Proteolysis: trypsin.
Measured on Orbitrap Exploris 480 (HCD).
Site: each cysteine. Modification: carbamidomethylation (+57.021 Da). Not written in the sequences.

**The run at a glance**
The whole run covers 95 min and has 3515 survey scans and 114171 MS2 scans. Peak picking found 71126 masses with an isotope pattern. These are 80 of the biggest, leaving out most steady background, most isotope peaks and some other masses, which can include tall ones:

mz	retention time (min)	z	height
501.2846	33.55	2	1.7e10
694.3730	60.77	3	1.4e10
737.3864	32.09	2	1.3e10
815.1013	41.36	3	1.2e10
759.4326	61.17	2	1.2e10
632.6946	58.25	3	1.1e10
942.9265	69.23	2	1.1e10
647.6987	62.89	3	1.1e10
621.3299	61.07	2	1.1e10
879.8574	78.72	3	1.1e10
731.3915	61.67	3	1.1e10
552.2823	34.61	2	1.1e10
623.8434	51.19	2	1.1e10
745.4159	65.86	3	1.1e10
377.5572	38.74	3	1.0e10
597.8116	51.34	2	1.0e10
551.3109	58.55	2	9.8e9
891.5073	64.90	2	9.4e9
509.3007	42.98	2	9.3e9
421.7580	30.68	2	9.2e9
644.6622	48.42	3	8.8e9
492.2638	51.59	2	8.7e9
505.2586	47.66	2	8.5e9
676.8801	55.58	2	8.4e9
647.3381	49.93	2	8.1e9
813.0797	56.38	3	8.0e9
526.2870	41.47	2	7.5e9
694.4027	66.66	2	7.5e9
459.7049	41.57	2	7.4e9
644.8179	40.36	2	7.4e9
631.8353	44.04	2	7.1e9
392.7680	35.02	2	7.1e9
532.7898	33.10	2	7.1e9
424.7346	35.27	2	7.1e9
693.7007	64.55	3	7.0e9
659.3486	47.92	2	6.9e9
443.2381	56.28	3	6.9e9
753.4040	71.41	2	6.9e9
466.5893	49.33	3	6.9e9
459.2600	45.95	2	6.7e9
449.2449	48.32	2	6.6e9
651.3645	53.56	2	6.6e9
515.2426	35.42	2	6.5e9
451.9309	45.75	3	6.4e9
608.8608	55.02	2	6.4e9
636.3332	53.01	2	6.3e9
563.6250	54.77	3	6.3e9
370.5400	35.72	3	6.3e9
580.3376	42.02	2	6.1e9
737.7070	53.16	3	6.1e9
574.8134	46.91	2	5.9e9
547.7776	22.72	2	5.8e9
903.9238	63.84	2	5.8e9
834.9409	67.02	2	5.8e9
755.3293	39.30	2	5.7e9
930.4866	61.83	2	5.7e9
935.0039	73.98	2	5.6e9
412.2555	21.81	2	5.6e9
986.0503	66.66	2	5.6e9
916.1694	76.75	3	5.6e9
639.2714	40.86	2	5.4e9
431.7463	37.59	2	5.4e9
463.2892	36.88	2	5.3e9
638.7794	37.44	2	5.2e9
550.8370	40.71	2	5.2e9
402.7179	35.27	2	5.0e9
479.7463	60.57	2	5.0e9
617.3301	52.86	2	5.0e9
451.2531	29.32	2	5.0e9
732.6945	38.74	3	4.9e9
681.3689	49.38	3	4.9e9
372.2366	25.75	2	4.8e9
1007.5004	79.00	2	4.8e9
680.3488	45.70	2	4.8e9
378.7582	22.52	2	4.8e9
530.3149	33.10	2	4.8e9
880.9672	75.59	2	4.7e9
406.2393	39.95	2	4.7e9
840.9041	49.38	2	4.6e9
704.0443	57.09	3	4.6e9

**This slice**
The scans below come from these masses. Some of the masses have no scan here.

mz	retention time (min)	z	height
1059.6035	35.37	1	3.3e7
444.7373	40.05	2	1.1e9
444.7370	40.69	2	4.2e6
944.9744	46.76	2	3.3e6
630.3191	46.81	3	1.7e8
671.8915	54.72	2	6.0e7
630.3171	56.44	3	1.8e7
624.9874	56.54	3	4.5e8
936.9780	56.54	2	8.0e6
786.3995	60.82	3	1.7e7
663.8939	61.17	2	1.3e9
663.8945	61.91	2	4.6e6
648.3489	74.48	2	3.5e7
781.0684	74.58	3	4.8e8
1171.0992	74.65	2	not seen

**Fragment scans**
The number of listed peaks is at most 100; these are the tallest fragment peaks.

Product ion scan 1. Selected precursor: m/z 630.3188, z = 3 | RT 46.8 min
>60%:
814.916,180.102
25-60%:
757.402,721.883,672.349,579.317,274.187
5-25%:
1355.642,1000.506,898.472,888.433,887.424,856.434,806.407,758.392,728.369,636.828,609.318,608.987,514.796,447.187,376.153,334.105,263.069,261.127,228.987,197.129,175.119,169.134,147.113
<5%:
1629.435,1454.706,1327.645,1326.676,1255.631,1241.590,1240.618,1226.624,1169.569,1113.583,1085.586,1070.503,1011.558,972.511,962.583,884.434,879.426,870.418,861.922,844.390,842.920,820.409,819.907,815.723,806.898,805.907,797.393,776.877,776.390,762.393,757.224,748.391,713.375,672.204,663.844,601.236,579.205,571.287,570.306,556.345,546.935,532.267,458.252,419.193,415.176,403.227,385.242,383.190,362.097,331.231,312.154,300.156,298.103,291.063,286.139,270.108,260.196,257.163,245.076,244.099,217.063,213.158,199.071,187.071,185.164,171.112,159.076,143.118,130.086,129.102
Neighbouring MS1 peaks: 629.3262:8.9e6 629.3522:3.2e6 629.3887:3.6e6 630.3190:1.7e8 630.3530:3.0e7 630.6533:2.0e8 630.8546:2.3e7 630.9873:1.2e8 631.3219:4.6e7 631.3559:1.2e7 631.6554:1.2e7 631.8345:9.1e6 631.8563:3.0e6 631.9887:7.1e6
Peak identities: y1 +R = 175.119 | y2 +V = 274.187 | y3 +E = 403.227 | y4 +E = 532.267 | y8 2+ = 458.252 | y9 2+ +L = 514.796 | y10 2+ +E = 579.317 | y11 2+ +D = 636.828 | y12 2+ +A = 672.349 | y13 2+ +V = 721.883 | y14 2+ +A = 757.402 | y15 2+ +D = 814.916 | y16 2+ +M(ox) = 888.433 | b2 +LM(ox) = 261.127 | b3 +D = 376.153 | b4 +A = 447.187 | y2-NH3 = 257.163 | y6-NH3 = 728.369 | y8-NH3 = 898.472 | y9-NH3 = 1011.558 | y10-H2O 2+ = 570.306 | y11-NH3 = 1255.631 | y13-NH3 2+ = 713.375 | y14-H2O 2+ = 748.391 | y15-H2O 2+ = 805.907 | y15-NH3 2+ = 806.407 | y16-CH4SO 2+ = 856.434 | y16-H2O 2+ = 879.426 | b2-CH4SO = 197.129 | b3-CH4SO = 312.154 | b4-CH4SO = 383.190 | a4 = 419.193 | prec-CH4SO 3+ = 608.987 | internal AV-CO = 143.118 | internal DA-CO = 159.076 | internal AV = 171.112 | internal DA = 187.071 | internal DE = 245.076 | internal M(ox)D = 263.069 | internal DAV = 286.139 | internal ELG = 300.156 | internal M(ox)DA = 334.105 | prec-CH4SO 3+ iso1 = 609.318
Matches: {"LM(ox)DAVADELGLGREEVR": "99%"}

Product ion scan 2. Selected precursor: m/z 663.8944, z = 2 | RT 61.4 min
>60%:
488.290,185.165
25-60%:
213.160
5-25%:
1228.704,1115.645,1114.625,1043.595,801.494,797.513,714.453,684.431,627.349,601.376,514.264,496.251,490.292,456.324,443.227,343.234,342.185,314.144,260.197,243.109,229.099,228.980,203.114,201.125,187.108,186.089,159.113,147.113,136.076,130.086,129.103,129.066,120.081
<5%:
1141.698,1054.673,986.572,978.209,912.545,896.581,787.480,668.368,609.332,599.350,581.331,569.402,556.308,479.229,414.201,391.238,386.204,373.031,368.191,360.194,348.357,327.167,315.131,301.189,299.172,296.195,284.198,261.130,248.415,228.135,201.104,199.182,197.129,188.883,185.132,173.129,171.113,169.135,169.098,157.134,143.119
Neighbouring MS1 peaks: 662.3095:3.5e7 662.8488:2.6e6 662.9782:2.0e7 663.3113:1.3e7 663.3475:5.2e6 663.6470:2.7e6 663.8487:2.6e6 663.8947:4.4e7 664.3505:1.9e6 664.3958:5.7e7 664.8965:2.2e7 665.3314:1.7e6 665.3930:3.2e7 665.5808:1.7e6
Peak identities: y1 +K = 147.113 | y2 +L = 260.197 | y3 +M = 391.238 | y4 +P = 488.290 | y5 +I = 601.376 | y6 +L = 714.453 | y7 +S = 801.494 | y9 +GQ = 986.572 | y10 +G = 1043.595 | y11 +A = 1114.625 | b2 +VL = 213.160 | b3 +A = 284.198 | y1-H2O = 129.103 | y1-NH3 = 130.086 | a2 = 185.165 | internal AG = 129.066 | internal SL-CO = 173.129 | internal GQ = 186.089 | internal PM-CO = 201.104 | internal SL = 201.125 | internal PM = 229.099 | internal GGQ = 243.109 | internal LAGG = 299.172 | internal AGGQ = 314.144 | internal IPM = 342.185 | internal GQSL = 386.204
Matches: {"VLAGGQSLIPMLK": "99%"}
Looks chimeric with: VSSGTVIDILPVK, charge 2, m/z 664.39; its peaks: b2 = 187.108 | y3 = 343.234 | y5 = 569.402 | y6 = 684.431 | y7 = 797.513 | y8 = 896.581

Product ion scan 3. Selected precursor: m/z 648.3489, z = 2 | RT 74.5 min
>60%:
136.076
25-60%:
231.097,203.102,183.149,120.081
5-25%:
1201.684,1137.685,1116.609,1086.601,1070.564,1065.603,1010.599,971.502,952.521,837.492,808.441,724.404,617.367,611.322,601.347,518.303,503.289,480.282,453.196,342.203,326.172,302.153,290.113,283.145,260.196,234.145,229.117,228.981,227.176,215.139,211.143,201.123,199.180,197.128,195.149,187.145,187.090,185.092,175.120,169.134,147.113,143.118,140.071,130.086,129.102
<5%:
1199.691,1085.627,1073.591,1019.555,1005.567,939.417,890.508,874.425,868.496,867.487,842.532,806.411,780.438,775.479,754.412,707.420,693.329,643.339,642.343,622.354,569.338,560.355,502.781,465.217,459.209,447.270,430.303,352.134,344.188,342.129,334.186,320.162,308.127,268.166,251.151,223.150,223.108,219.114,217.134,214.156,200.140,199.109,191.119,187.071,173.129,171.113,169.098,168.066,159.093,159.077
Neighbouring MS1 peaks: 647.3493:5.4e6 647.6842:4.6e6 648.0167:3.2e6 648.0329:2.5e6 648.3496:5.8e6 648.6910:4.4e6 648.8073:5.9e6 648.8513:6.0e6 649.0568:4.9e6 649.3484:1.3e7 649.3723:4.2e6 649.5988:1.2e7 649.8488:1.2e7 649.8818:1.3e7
Peak identities: nothing assigned
Matches: unknown

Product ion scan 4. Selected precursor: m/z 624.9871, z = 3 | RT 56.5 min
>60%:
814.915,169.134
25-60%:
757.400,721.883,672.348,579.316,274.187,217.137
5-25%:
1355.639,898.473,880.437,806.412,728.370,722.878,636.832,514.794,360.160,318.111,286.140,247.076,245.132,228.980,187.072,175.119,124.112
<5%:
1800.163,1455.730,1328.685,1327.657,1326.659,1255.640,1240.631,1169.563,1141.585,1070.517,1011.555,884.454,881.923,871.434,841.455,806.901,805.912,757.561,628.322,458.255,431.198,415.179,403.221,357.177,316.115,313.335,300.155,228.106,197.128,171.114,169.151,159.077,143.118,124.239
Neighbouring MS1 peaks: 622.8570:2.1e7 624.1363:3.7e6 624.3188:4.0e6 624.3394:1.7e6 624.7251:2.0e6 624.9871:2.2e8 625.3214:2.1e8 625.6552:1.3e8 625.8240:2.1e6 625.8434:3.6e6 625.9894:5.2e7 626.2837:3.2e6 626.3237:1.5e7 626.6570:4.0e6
Compared with scan 1, the neutral mass is about 16.00 Da lighter. Recurring here: scan 1's y8 2+, y9 2+, y10 2+, y11 2+, y12 2+, y13 2+, y14 2+ and y15 2+. Moved by the same mass, divided by the ion's charge: that scan's b2 to 245.132, b3 to 360.160, b4 to 431.198, y16 2+ to 880.437.
Peak identities: y1 +R = 175.119 | y2 +V = 274.187 | y8 2+ = 458.255 | y9 2+ +L = 514.794 | y10 2+ +E = 579.316 | y11 2+ +D = 636.832 | y12 2+ +A = 672.348 | y13 2+ +V = 721.883 | y14 2+ +A = 757.400 | y15 2+ +D = 814.915 | y16 2+ +M = 880.437 | b2 +LM = 245.132 | b3 +D = 360.160 | b4 +A = 431.198 | y6-NH3 = 728.370 | y7-NH3 = 841.455 | y8-NH3 = 898.473 | y9-NH3 = 1011.555 | y11-NH3 = 1255.640 | y11-NH3 2+ = 628.322 | y12-NH3 = 1326.659 | y15-H2O 2+ = 805.912 | y15-NH3 2+ = 806.412 | y16-H2O 2+ = 871.434 | a2 = 217.137 | internal AV-CO = 143.118 | internal DA-CO = 159.077 | internal AV = 171.114 | internal DA = 187.072 | internal MD = 247.076 | internal DAV = 286.140 | internal ELG = 300.155 | internal ADE = 316.115 | internal MDA = 318.111 | internal DAVA = 357.177 | internal VADE = 415.179 | y12-NH3 iso1 = 1327.657
Matches: {"LMDAVADELGLGREEVR": "99%"}

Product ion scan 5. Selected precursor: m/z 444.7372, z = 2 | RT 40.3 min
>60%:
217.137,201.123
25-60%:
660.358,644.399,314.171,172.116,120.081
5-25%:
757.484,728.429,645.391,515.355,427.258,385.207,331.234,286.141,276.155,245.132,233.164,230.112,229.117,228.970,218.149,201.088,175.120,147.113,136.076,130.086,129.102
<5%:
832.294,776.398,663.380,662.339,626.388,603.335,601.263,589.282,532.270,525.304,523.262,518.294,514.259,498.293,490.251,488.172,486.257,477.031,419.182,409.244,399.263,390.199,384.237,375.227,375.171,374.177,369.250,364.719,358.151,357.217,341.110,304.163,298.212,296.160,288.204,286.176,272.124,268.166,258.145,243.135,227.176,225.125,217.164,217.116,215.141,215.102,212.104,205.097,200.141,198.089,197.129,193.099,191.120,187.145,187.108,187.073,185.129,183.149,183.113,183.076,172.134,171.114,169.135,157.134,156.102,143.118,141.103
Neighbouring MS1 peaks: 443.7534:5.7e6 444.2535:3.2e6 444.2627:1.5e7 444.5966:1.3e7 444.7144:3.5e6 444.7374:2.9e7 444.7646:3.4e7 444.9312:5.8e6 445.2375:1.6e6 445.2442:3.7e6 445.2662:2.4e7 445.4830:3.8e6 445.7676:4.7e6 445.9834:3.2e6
Peak identities: nothing assigned
Matches: unidentified

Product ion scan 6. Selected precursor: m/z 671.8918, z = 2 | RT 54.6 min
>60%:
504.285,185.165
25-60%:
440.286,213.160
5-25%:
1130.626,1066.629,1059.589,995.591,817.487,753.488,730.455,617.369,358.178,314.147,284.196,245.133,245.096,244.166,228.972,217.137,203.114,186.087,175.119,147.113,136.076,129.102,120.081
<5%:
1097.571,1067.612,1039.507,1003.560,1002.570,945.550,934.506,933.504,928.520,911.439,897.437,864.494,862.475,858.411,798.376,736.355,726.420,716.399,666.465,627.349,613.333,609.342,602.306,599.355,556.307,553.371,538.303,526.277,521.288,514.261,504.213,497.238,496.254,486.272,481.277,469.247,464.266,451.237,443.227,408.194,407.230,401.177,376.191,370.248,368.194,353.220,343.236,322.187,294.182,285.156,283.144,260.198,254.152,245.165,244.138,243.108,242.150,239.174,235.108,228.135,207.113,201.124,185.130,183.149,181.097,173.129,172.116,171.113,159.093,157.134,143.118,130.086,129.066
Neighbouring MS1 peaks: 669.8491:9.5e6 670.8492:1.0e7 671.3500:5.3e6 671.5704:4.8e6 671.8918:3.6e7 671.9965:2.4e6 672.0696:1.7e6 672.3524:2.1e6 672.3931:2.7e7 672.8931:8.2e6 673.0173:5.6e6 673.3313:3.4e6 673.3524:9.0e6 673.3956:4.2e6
Against scan 2, the neutral mass is about 15.99 Da heavier. Shared peaks include that scan's b2, b3, y1 and y2. Moved by the same mass: that scan's y3 to 407.230, y4 to 504.285, y5 to 617.369, y6 to 730.455, y7 to 817.487.
Peak identities: y1 +K = 147.113 | y2 +L = 260.198 | y3 +M(ox) = 407.230 | y4 +P = 504.285 | y5 +I = 617.369 | y6 +L = 730.455 | y7 +S = 817.487 | y8 +Q = 945.550 | y9 +G = 1002.570 | y10 +G = 1059.589 | y11 +A = 1130.626 | b2 +VL = 213.160 | b3 +A = 284.196 | b7 = 613.333 | b8 +L = 726.420 | y1-H2O = 129.102 | y1-NH3 = 130.086 | y4-CH4SO = 440.286 | y4-H2O = 486.272 | y5-CH4SO = 553.371 | y7-CH4SO = 753.488 | y8-NH3 = 928.520 | y8-H2O 2+ = 464.266 | y10-CH4SO = 995.591 | y10-H2O 2+ = 521.288 | y11-CH4SO = 1066.629 | a2 = 185.165 | internal AG = 129.066 | internal LA-CO = 157.134 | internal SL-CO = 173.129 | internal LA = 185.130 | internal GQ = 186.087 | internal SL = 201.124 | internal LAG = 242.150 | internal GGQ = 243.108 | internal PM(ox) = 245.096 | internal AGGQ = 314.147 | internal IPM(ox) = 358.178
Matches: {"VLAGGQSLIPM(ox)LK": "99%"}
Looks chimeric with: MLYAFAEATVPK, charge 2, m/z 670.85; its peaks: y2 = 244.166 | b2 = 245.133 | y3 = 343.236 | b3 = 408.194 | y8 = 862.475 | y9 = 933.504

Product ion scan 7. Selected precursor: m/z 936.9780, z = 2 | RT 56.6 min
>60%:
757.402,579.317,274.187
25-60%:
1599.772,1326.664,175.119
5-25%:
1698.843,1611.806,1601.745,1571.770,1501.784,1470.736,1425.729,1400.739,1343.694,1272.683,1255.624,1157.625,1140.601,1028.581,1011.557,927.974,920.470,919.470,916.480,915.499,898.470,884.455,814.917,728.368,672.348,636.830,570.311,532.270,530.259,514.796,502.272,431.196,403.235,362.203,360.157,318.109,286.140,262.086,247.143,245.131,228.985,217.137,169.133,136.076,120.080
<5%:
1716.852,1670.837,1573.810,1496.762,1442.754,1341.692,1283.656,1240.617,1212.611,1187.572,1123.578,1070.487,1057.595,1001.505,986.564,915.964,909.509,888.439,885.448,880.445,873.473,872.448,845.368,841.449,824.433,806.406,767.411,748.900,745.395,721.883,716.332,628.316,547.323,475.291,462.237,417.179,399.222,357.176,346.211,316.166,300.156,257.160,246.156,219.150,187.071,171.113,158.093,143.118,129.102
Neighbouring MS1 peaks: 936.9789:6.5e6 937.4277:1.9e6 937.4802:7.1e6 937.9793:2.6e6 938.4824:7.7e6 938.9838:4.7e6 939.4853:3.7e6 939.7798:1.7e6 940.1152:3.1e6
Same neutral mass as scan 4, at another charge and at about the same time. Recurring here: that scan's y9 2+, y10 2+, y11 2+, y12 2+, y13 2+, y14 2+, y15 2+ and y16 2+.
Peak identities: y1 +R = 175.119 | y2 +V = 274.187 | y3 +E = 403.235 | y4 +E = 532.270 | y6 +GR = 745.395 | y8 +GL = 915.499 | y9 +L = 1028.581 | y9 2+ = 514.796 | y10 +E = 1157.625 | y10 2+ = 579.317 | y11 2+ +D = 636.830 | y12 +A = 1343.694 | y12 2+ = 672.348 | y13 +V = 1442.754 | y13 2+ = 721.883 | y14 2+ +A = 757.402 | y15 2+ +D = 814.917 | y16 2+ +M = 880.445 | b2 +LM = 245.131 | b3 +D = 360.157 | b4 +A = 431.196 | b5 +V = 530.259 | b7 +AD = 716.332 | b8 +E = 845.368 | b13 = 1341.692 | b14 +E = 1470.736 | b15 +E = 1599.772 | b16 +V = 1698.843 | y1-NH3 = 158.093 | y2-NH3 = 257.160 | y6-NH3 = 728.368 | y7-NH3 = 841.449 | y8-NH3 = 898.470 | y9-NH3 = 1011.557 | y10-NH3 = 1140.601 | y10-H2O 2+ = 570.311 | y11-NH3 = 1255.624 | y11-NH3 2+ = 628.316 | y12-NH3 = 1326.664 | y13-NH3 = 1425.729 | y14-NH3 = 1496.762 | y14-NH3 2+ = 748.900 | y15-NH3 = 1611.806 | y15-NH3 2+ = 806.406 | a2 = 217.137 | a5 = 502.272 | a15 = 1571.770 | a16 = 1670.837 | prec-H2O 2+ = 927.974 | internal AV-CO = 143.118 | internal AV = 171.113 | internal DA = 187.071 | internal DAV = 286.140 | internal ELG = 300.156 | internal MDA = 318.109 | internal DAVA = 357.176 | internal MDAV = 417.179
Matches: {"LMDAVADELGLGREEVR": "99%"}

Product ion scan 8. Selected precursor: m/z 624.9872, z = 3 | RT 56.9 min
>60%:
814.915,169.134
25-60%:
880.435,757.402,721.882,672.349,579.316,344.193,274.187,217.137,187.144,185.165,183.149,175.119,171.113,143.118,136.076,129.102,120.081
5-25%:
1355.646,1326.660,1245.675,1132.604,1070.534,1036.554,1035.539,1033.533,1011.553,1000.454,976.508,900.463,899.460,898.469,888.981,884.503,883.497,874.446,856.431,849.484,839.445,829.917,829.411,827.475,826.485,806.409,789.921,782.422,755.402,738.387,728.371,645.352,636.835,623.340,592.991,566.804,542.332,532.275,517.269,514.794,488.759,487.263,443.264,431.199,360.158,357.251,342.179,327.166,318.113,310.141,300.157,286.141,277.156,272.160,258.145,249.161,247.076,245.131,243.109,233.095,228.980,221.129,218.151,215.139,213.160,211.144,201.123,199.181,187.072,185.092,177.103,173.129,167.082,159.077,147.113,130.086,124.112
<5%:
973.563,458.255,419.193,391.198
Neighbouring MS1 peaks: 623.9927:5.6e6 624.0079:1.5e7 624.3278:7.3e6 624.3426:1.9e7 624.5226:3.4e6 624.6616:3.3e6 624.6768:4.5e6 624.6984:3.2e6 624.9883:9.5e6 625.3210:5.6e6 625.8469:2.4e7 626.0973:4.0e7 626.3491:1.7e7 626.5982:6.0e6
Same precursor as scan 4 and at about the same time. Recurring here: that scan's y9 2+, y10 2+, y11 2+, y12 2+, y13 2+, y14 2+, y15 2+ and y16 2+.
Peak identities: y1 +R = 175.119 | y2 +V = 274.187 | y4 +EE = 532.275 | y8 2+ = 458.255 | y9 2+ +L = 514.794 | y10 2+ +E = 579.316 | y11 2+ +D = 636.835 | y12 2+ +A = 672.349 | y13 2+ +V = 721.882 | y14 2+ +A = 757.402 | y15 2+ +D = 814.915 | y16 2+ +M = 880.435 | b2 +LM = 245.131 | b3 +D = 360.158 | b4 +A = 431.199 | y6-NH3 = 728.371 | y8-NH3 = 898.469 | y9-NH3 = 1011.553 | y12-NH3 = 1326.660 | y15-NH3 2+ = 806.409 | a2 = 217.137 | internal DAV = 286.141 | internal ELG = 300.157 | internal MDA = 318.113
Matches: {"LMDAVADELGLGREEVR": "99%"}
Looks chimeric with: TIGLEPIPTGYLIVGHGGTAAHIGR, charge 4, m/z 625.85; its peaks: b2 = 215.139 | b3 = 272.160 | y8 = 782.422 | y9 = 839.445 | y10 = 976.508 | y11 = 1033.533 | y12 = 1132.604 | y13 = 1245.675

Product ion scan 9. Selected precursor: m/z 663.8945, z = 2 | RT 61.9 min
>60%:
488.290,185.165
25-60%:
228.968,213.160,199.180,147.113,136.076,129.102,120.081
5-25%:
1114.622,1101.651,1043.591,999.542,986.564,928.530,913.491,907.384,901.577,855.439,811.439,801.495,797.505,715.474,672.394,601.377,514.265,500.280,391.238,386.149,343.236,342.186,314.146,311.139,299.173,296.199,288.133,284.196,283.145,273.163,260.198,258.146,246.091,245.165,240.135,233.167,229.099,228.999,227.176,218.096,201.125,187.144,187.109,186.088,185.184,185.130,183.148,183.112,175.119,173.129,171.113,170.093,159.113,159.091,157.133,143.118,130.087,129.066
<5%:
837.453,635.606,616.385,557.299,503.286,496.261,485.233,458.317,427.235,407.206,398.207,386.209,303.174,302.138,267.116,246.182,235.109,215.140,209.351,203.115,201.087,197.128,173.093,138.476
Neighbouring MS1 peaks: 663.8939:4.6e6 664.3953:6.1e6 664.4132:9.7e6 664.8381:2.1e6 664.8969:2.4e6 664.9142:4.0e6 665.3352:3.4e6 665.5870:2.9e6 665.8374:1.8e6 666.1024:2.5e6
Same precursor as scan 2 and at about the same time. Shared peaks include that scan's y2, y3, y4, y5, y7, y9, y10 and y11.
Peak identities: y1 +K = 147.113 | y2 +L = 260.198 | y3 +M = 391.238 | y4 +P = 488.290 | y5 +I = 601.377 | y7 +SL = 801.495 | y9 +GQ = 986.564 | y10 +G = 1043.591 | y11 +A = 1114.622 | b2 +VL = 213.160 | b3 +A = 284.196 | y1-H2O = 129.102 | y1-NH3 = 130.087 | a2 = 185.165 | internal AGG = 186.088 | internal LAGG = 299.173 | internal AGGQ = 314.146 | internal IPM = 342.186
Matches: {"VLAGGQSLIPMLK": "99%"}

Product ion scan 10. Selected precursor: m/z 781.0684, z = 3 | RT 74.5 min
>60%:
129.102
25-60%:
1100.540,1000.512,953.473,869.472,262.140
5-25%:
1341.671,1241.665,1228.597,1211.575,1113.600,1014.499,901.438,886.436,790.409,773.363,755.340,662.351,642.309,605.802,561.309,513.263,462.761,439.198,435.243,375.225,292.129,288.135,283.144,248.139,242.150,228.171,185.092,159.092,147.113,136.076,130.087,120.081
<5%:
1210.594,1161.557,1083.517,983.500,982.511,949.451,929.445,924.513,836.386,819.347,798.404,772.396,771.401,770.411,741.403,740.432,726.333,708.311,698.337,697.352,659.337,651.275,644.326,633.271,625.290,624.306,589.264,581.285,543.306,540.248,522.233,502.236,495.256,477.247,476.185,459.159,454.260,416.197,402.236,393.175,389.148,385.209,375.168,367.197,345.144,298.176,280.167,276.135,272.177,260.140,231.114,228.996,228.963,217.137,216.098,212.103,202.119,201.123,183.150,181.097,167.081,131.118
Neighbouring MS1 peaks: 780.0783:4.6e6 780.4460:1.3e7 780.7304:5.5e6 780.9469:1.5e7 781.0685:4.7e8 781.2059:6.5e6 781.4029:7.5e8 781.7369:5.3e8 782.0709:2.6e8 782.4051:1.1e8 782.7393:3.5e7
Peak identities: y1 +K = 147.113 | y2 +D = 262.140 | y3 +I = 375.225 | y4 +W = 561.309 | y5 +T = 662.351 | y6 +Q = 790.409 | y7 +Y = 953.473 | y8 +F = 1100.540 | y9 +Q = 1228.597 | y10 +I = 1341.671 | b2 +VK = 228.171 | b7 = 740.432 | b8 +E = 869.472 | b8 2+ = 435.243 | b9 +M = 1000.512 | b10 +I = 1113.600 | b11 +Q = 1241.665 | y1-H2O = 129.102 | y1-NH3 = 130.087 | y6-H2O = 772.396 | y8-NH3 = 1083.517 | y9-H2O = 1210.594 | y9-NH3 = 1211.575 | y9-H2O 2+ = 605.802 | b6-NH3 2+ = 298.176 | b9-H2O = 982.511 | internal PS-H2O = 167.081 | internal PS = 185.092 | internal SL = 201.123 | internal SQ = 216.098 | internal IQ = 242.150 | internal QF-CO = 248.139 | internal TW-CO = 260.140 | internal QF = 276.135 | internal TW = 288.135 | internal YQ = 292.129 | internal YQT-H2O = 375.168 | internal PSLS = 385.209 | internal QEM = 389.148 | internal YQT = 393.175 | internal QFY = 439.198 | internal QEMI = 502.236 | internal PSLSQ = 513.263 | internal FYQT = 540.248 | internal PSLSQE = 642.309 | immonium F = 120.081 | immonium Y = 136.076 | immonium W = 159.092
Matches: {"VKPSLSQEMIQFYQTWIDK": "99%"}

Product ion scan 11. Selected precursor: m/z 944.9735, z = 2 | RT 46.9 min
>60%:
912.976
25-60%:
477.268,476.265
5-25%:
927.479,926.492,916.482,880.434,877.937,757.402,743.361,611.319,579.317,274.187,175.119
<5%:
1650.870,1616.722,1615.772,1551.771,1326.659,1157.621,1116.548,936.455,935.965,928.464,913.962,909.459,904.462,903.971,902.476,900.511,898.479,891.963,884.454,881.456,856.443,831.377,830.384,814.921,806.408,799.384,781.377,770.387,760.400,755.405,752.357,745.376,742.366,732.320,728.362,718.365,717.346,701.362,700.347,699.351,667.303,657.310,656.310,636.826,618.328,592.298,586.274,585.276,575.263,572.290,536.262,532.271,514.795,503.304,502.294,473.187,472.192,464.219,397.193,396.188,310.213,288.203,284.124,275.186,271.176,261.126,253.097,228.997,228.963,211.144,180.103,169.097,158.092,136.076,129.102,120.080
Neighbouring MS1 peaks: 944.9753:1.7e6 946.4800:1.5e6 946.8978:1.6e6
The same neutral mass as scan 1, at another charge and at about the same time. Shared peaks include scan 1's y1, y2, y4, y9 2+, y10 2+, y11 2+, y14 2+ and y15 2+.
Peak identities: y1 +R = 175.119 | y2 +V = 274.187 | y4 +EE = 532.271 | y9 2+ = 514.795 | y10 +E = 1157.621 | y10 2+ = 579.317 | y11 2+ +D = 636.826 | y14 2+ +AVA = 757.402 | y15 2+ +D = 814.921 | b2 +LM(ox) = 261.126 | b7 = 732.320 | b15 = 1615.772 | y1-NH3 = 158.092 | y6-NH3 = 728.362 | y8-NH3 = 898.479 | y12-NH3 = 1326.659 | y15-NH3 2+ = 806.408 | b15-CH4SO = 1551.771 | b15-H2O 2+ = 799.384 | prec-CH4SO 2+ = 912.976 | prec-H2O 2+ = 935.965 | prec-NH3 2+ = 936.455
Matches: {"LM(ox)DAVADELGLGREEVR": "99%"}

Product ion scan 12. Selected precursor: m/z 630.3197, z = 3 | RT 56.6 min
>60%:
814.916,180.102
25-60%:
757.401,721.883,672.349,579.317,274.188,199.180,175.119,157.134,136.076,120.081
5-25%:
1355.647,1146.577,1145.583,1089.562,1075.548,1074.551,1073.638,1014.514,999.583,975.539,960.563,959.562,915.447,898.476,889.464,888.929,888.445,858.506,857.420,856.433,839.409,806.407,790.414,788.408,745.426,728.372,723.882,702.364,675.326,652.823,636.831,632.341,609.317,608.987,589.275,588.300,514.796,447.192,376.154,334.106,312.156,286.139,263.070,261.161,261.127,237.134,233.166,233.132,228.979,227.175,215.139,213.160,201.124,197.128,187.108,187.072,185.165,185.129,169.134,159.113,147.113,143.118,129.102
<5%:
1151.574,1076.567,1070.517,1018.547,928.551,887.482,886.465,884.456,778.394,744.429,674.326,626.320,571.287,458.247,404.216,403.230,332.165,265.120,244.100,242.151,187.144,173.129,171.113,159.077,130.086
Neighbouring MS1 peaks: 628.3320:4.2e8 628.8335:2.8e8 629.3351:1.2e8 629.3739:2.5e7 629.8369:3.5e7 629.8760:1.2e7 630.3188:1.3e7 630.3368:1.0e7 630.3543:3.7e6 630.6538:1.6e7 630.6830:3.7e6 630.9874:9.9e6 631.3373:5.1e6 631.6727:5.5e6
The same precursor as scan 1, but 10 min later. The peaks in common include scan 1's y3, y9 2+, y10 2+, y11 2+, y12 2+, y13 2+, y14 2+ and y15 2+.
Peak identities: y1 +R = 175.119 | y2 +V = 274.188 | y3 +E = 403.230 | y9 2+ = 514.796 | y10 2+ +E = 579.317 | y11 2+ +D = 636.831 | y12 2+ +A = 672.349 | y13 2+ +V = 721.883 | y14 2+ +A = 757.401 | y15 2+ +D = 814.916 | b2 +LM(ox) = 261.127 | b3 +D = 376.154 | b4 +A = 447.192 | y6-NH3 = 728.372 | y8-NH3 = 898.476 | y15-NH3 2+ = 806.407 | b2-CH4SO = 197.128 | b3-CH4SO = 312.156 | a2 = 233.132 | prec-CH4SO 3+ = 608.987 | internal AVA = 242.151 | internal DAV = 286.139 | internal M(ox)DA = 334.106 | prec-CH4SO 3+ iso1 = 609.317
Matches: {"LM(ox)DAVADELGLGREEVR": "99%"}

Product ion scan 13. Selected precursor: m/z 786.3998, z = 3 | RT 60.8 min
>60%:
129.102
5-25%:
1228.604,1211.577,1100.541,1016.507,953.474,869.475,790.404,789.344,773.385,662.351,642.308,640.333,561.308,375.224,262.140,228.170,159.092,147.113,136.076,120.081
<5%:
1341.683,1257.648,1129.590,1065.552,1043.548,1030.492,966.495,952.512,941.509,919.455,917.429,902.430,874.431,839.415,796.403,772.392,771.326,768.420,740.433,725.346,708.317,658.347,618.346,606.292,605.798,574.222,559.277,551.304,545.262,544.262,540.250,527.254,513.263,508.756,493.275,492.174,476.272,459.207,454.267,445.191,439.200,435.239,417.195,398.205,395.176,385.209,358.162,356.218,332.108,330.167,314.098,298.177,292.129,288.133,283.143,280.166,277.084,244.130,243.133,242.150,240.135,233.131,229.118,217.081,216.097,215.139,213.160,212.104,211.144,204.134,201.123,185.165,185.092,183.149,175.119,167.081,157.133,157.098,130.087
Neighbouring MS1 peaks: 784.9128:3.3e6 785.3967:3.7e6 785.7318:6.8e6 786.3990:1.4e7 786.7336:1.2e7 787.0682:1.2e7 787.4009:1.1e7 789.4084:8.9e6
Against scan 10, this peptide measures about 15.99 Da heavier. Recurring here: that scan's y3, y4, y5, y6, y7, y8, y9 and y10. Shifted by that mass: scan 10's b9 to 1016.507, b10 to 1129.590, b11 to 1257.648.
Peak identities: y1 +K = 147.113 | y2 +D = 262.140 | y3 +I = 375.224 | y4 +W = 561.308 | y5 +T = 662.351 | y6 +Q = 790.404 | y7 +Y = 953.474 | y8 +F = 1100.541 | y9 +Q = 1228.604 | y10 +I = 1341.683 | b2 +VK = 228.170 | b7 = 740.433 | b8 +E = 869.475 | b8 2+ = 435.239 | b9 +M(ox) = 1016.507 | b9 2+ = 508.756 | b10 +I = 1129.590 | b11 +Q = 1257.648 | y1-H2O = 129.102 | y1-NH3 = 130.087 | y2-H2O = 244.130 | y6-H2O = 772.392 | y6-NH3 = 773.385 | y9-NH3 = 1211.577 | y9-H2O 2+ = 605.798 | y9-NH3 2+ = 606.292 | b2-NH3 = 211.144 | b6-NH3 2+ = 298.177 | b9-CH4SO = 952.512 | b14-H2O 2+ = 839.415 | internal PS-CO = 157.098 | internal PS-H2O = 167.081 | internal PS = 185.092 | internal SL = 201.123 | internal SQ = 216.097 | internal ID = 229.118 | internal IQ = 242.150 | internal EM(ox) = 277.084 | internal TW = 288.133 | internal YQ = 292.129 | internal PSLS = 385.209 | internal QFY = 439.200 | internal SQEM(ox) = 492.174 | internal PSLSQ = 513.263 | internal PSLSQE = 642.308 | immonium F = 120.081 | immonium Y = 136.076 | immonium W = 159.092
Matches: {"VKPSLSQEM(ox)IQFYQTWIDK": "99%"}

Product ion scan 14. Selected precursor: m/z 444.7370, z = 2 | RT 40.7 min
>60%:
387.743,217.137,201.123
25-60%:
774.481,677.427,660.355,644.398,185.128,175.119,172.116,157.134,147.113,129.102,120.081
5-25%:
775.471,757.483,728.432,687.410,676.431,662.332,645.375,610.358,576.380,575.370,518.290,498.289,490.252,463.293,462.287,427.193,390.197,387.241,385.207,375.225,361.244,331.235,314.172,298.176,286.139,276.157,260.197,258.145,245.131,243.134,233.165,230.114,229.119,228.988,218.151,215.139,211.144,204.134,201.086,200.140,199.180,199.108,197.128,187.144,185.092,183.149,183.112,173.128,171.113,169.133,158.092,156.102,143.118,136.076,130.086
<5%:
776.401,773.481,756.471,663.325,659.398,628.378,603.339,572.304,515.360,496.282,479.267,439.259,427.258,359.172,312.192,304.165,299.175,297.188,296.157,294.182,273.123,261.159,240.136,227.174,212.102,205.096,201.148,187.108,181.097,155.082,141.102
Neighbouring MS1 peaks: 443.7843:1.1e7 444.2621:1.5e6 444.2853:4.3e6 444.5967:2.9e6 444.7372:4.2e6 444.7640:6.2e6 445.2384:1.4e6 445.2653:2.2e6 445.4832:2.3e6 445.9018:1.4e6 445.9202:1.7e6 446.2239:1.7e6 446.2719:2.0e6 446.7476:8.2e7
Peak identities: y1 +K = 147.113 | y2 +L = 260.197 | y3 +D = 375.225 | y5 +DL = 603.339 | y6 +G = 660.355 | b2 +VE = 229.119 | b3 +G = 286.139 | y1-H2O = 129.102 | y1-NH3 = 130.086 | a2 = 201.123 | a3 = 258.145
Matches: {"VEGDLDLK": "45%"}

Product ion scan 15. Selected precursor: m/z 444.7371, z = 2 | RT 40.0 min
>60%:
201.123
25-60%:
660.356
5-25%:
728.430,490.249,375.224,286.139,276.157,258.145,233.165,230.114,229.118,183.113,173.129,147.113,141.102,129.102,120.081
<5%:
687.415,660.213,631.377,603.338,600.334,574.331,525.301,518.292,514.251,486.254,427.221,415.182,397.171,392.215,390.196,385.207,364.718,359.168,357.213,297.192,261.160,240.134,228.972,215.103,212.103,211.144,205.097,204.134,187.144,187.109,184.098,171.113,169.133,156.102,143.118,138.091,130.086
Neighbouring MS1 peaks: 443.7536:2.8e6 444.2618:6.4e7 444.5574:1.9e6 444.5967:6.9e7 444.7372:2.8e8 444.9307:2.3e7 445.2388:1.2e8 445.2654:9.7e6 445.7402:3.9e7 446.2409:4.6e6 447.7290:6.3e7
Peak identities: nothing assigned
Matches: none found

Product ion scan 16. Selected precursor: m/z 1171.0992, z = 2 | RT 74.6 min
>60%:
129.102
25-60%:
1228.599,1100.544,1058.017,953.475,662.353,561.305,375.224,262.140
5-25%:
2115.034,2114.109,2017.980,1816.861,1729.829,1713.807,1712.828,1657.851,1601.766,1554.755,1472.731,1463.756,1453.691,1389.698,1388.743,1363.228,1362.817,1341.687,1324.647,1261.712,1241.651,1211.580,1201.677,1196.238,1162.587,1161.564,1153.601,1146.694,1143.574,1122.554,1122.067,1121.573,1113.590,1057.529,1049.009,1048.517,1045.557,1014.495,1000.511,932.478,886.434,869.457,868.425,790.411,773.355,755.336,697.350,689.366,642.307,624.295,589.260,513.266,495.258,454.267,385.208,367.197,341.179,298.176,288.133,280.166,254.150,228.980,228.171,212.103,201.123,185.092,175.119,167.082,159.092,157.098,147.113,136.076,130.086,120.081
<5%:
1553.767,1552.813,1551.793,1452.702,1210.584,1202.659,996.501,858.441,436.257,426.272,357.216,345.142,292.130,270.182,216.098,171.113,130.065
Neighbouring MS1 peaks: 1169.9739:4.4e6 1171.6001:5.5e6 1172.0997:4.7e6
Same neutral mass as scan 10, in a different charge state and at about the same time. The peaks in common include scan 10's y3, y4, y5, y6, y7, y8, y9 and y10.
Peak identities: y1 +K = 147.113 | y2 +D = 262.140 | y3 +I = 375.224 | y4 +W = 561.305 | y5 +T = 662.353 | y6 +Q = 790.411 | y7 +Y = 953.475 | y8 +F = 1100.544 | y9 +Q = 1228.599 | y10 +I = 1341.687 | y11 +M = 1472.731 | y12 +E = 1601.766 | y13 +Q = 1729.829 | y14 +S = 1816.861 | y17 2+ +PSL = 1057.529 | y18 2+ +K = 1121.573 | b2 +VK = 228.171 | b9 = 1000.511 | b10 +I = 1113.590 | b11 +Q = 1241.651 | b13 +FY = 1551.793 | y1-H2O = 129.102 | y1-NH3 = 130.086 | y3-H2O = 357.216 | y9-H2O = 1210.584 | y9-NH3 = 1211.580 | y10-NH3 = 1324.647 | y17-H2O 2+ = 1048.517 | y17-NH3 2+ = 1049.009 | prec-NH3 2+ = 1162.587 | internal PS-CO = 157.098 | internal PS-H2O = 167.082 | internal PS = 185.092 | internal SL = 201.123 | internal SQ = 216.098 | internal PSL-H2O = 280.166 | internal TW = 288.133 | internal YQ = 292.130 | internal PSL = 298.176 | internal SQE = 345.142 | internal PSLS = 385.208 | internal KPSL = 426.272 | internal PSLSQ = 513.266 | internal PSLSQE = 642.307 | immonium F = 120.081 | immonium Y = 136.076 | immonium W = 159.092 | y18 2+ iso1 = 1122.067
Matches: {"VKPSLSQEMIQFYQTWIDK": "99%"}

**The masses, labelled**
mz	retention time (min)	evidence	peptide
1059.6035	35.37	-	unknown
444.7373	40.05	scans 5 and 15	unknown
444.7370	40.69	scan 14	VEGDLDLK (only a guess)
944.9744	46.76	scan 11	LM(ox)DAVADELGLGREEVR
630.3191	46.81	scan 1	LM(ox)DAVADELGLGREEVR
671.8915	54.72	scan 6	VLAGGQSLIPM(ox)LK
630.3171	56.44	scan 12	LM(ox)DAVADELGLGREEVR
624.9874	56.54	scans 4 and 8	LMDAVADELGLGREEVR
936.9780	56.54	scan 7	LMDAVADELGLGREEVR
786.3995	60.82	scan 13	VKPSLSQEM(ox)IQFYQTWIDK
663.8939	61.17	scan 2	VLAGGQSLIPMLK
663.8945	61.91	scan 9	VLAGGQSLIPMLK
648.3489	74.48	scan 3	unknown
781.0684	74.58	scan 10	VKPSLSQEMIQFYQTWIDK
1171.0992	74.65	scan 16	VKPSLSQEMIQFYQTWIDK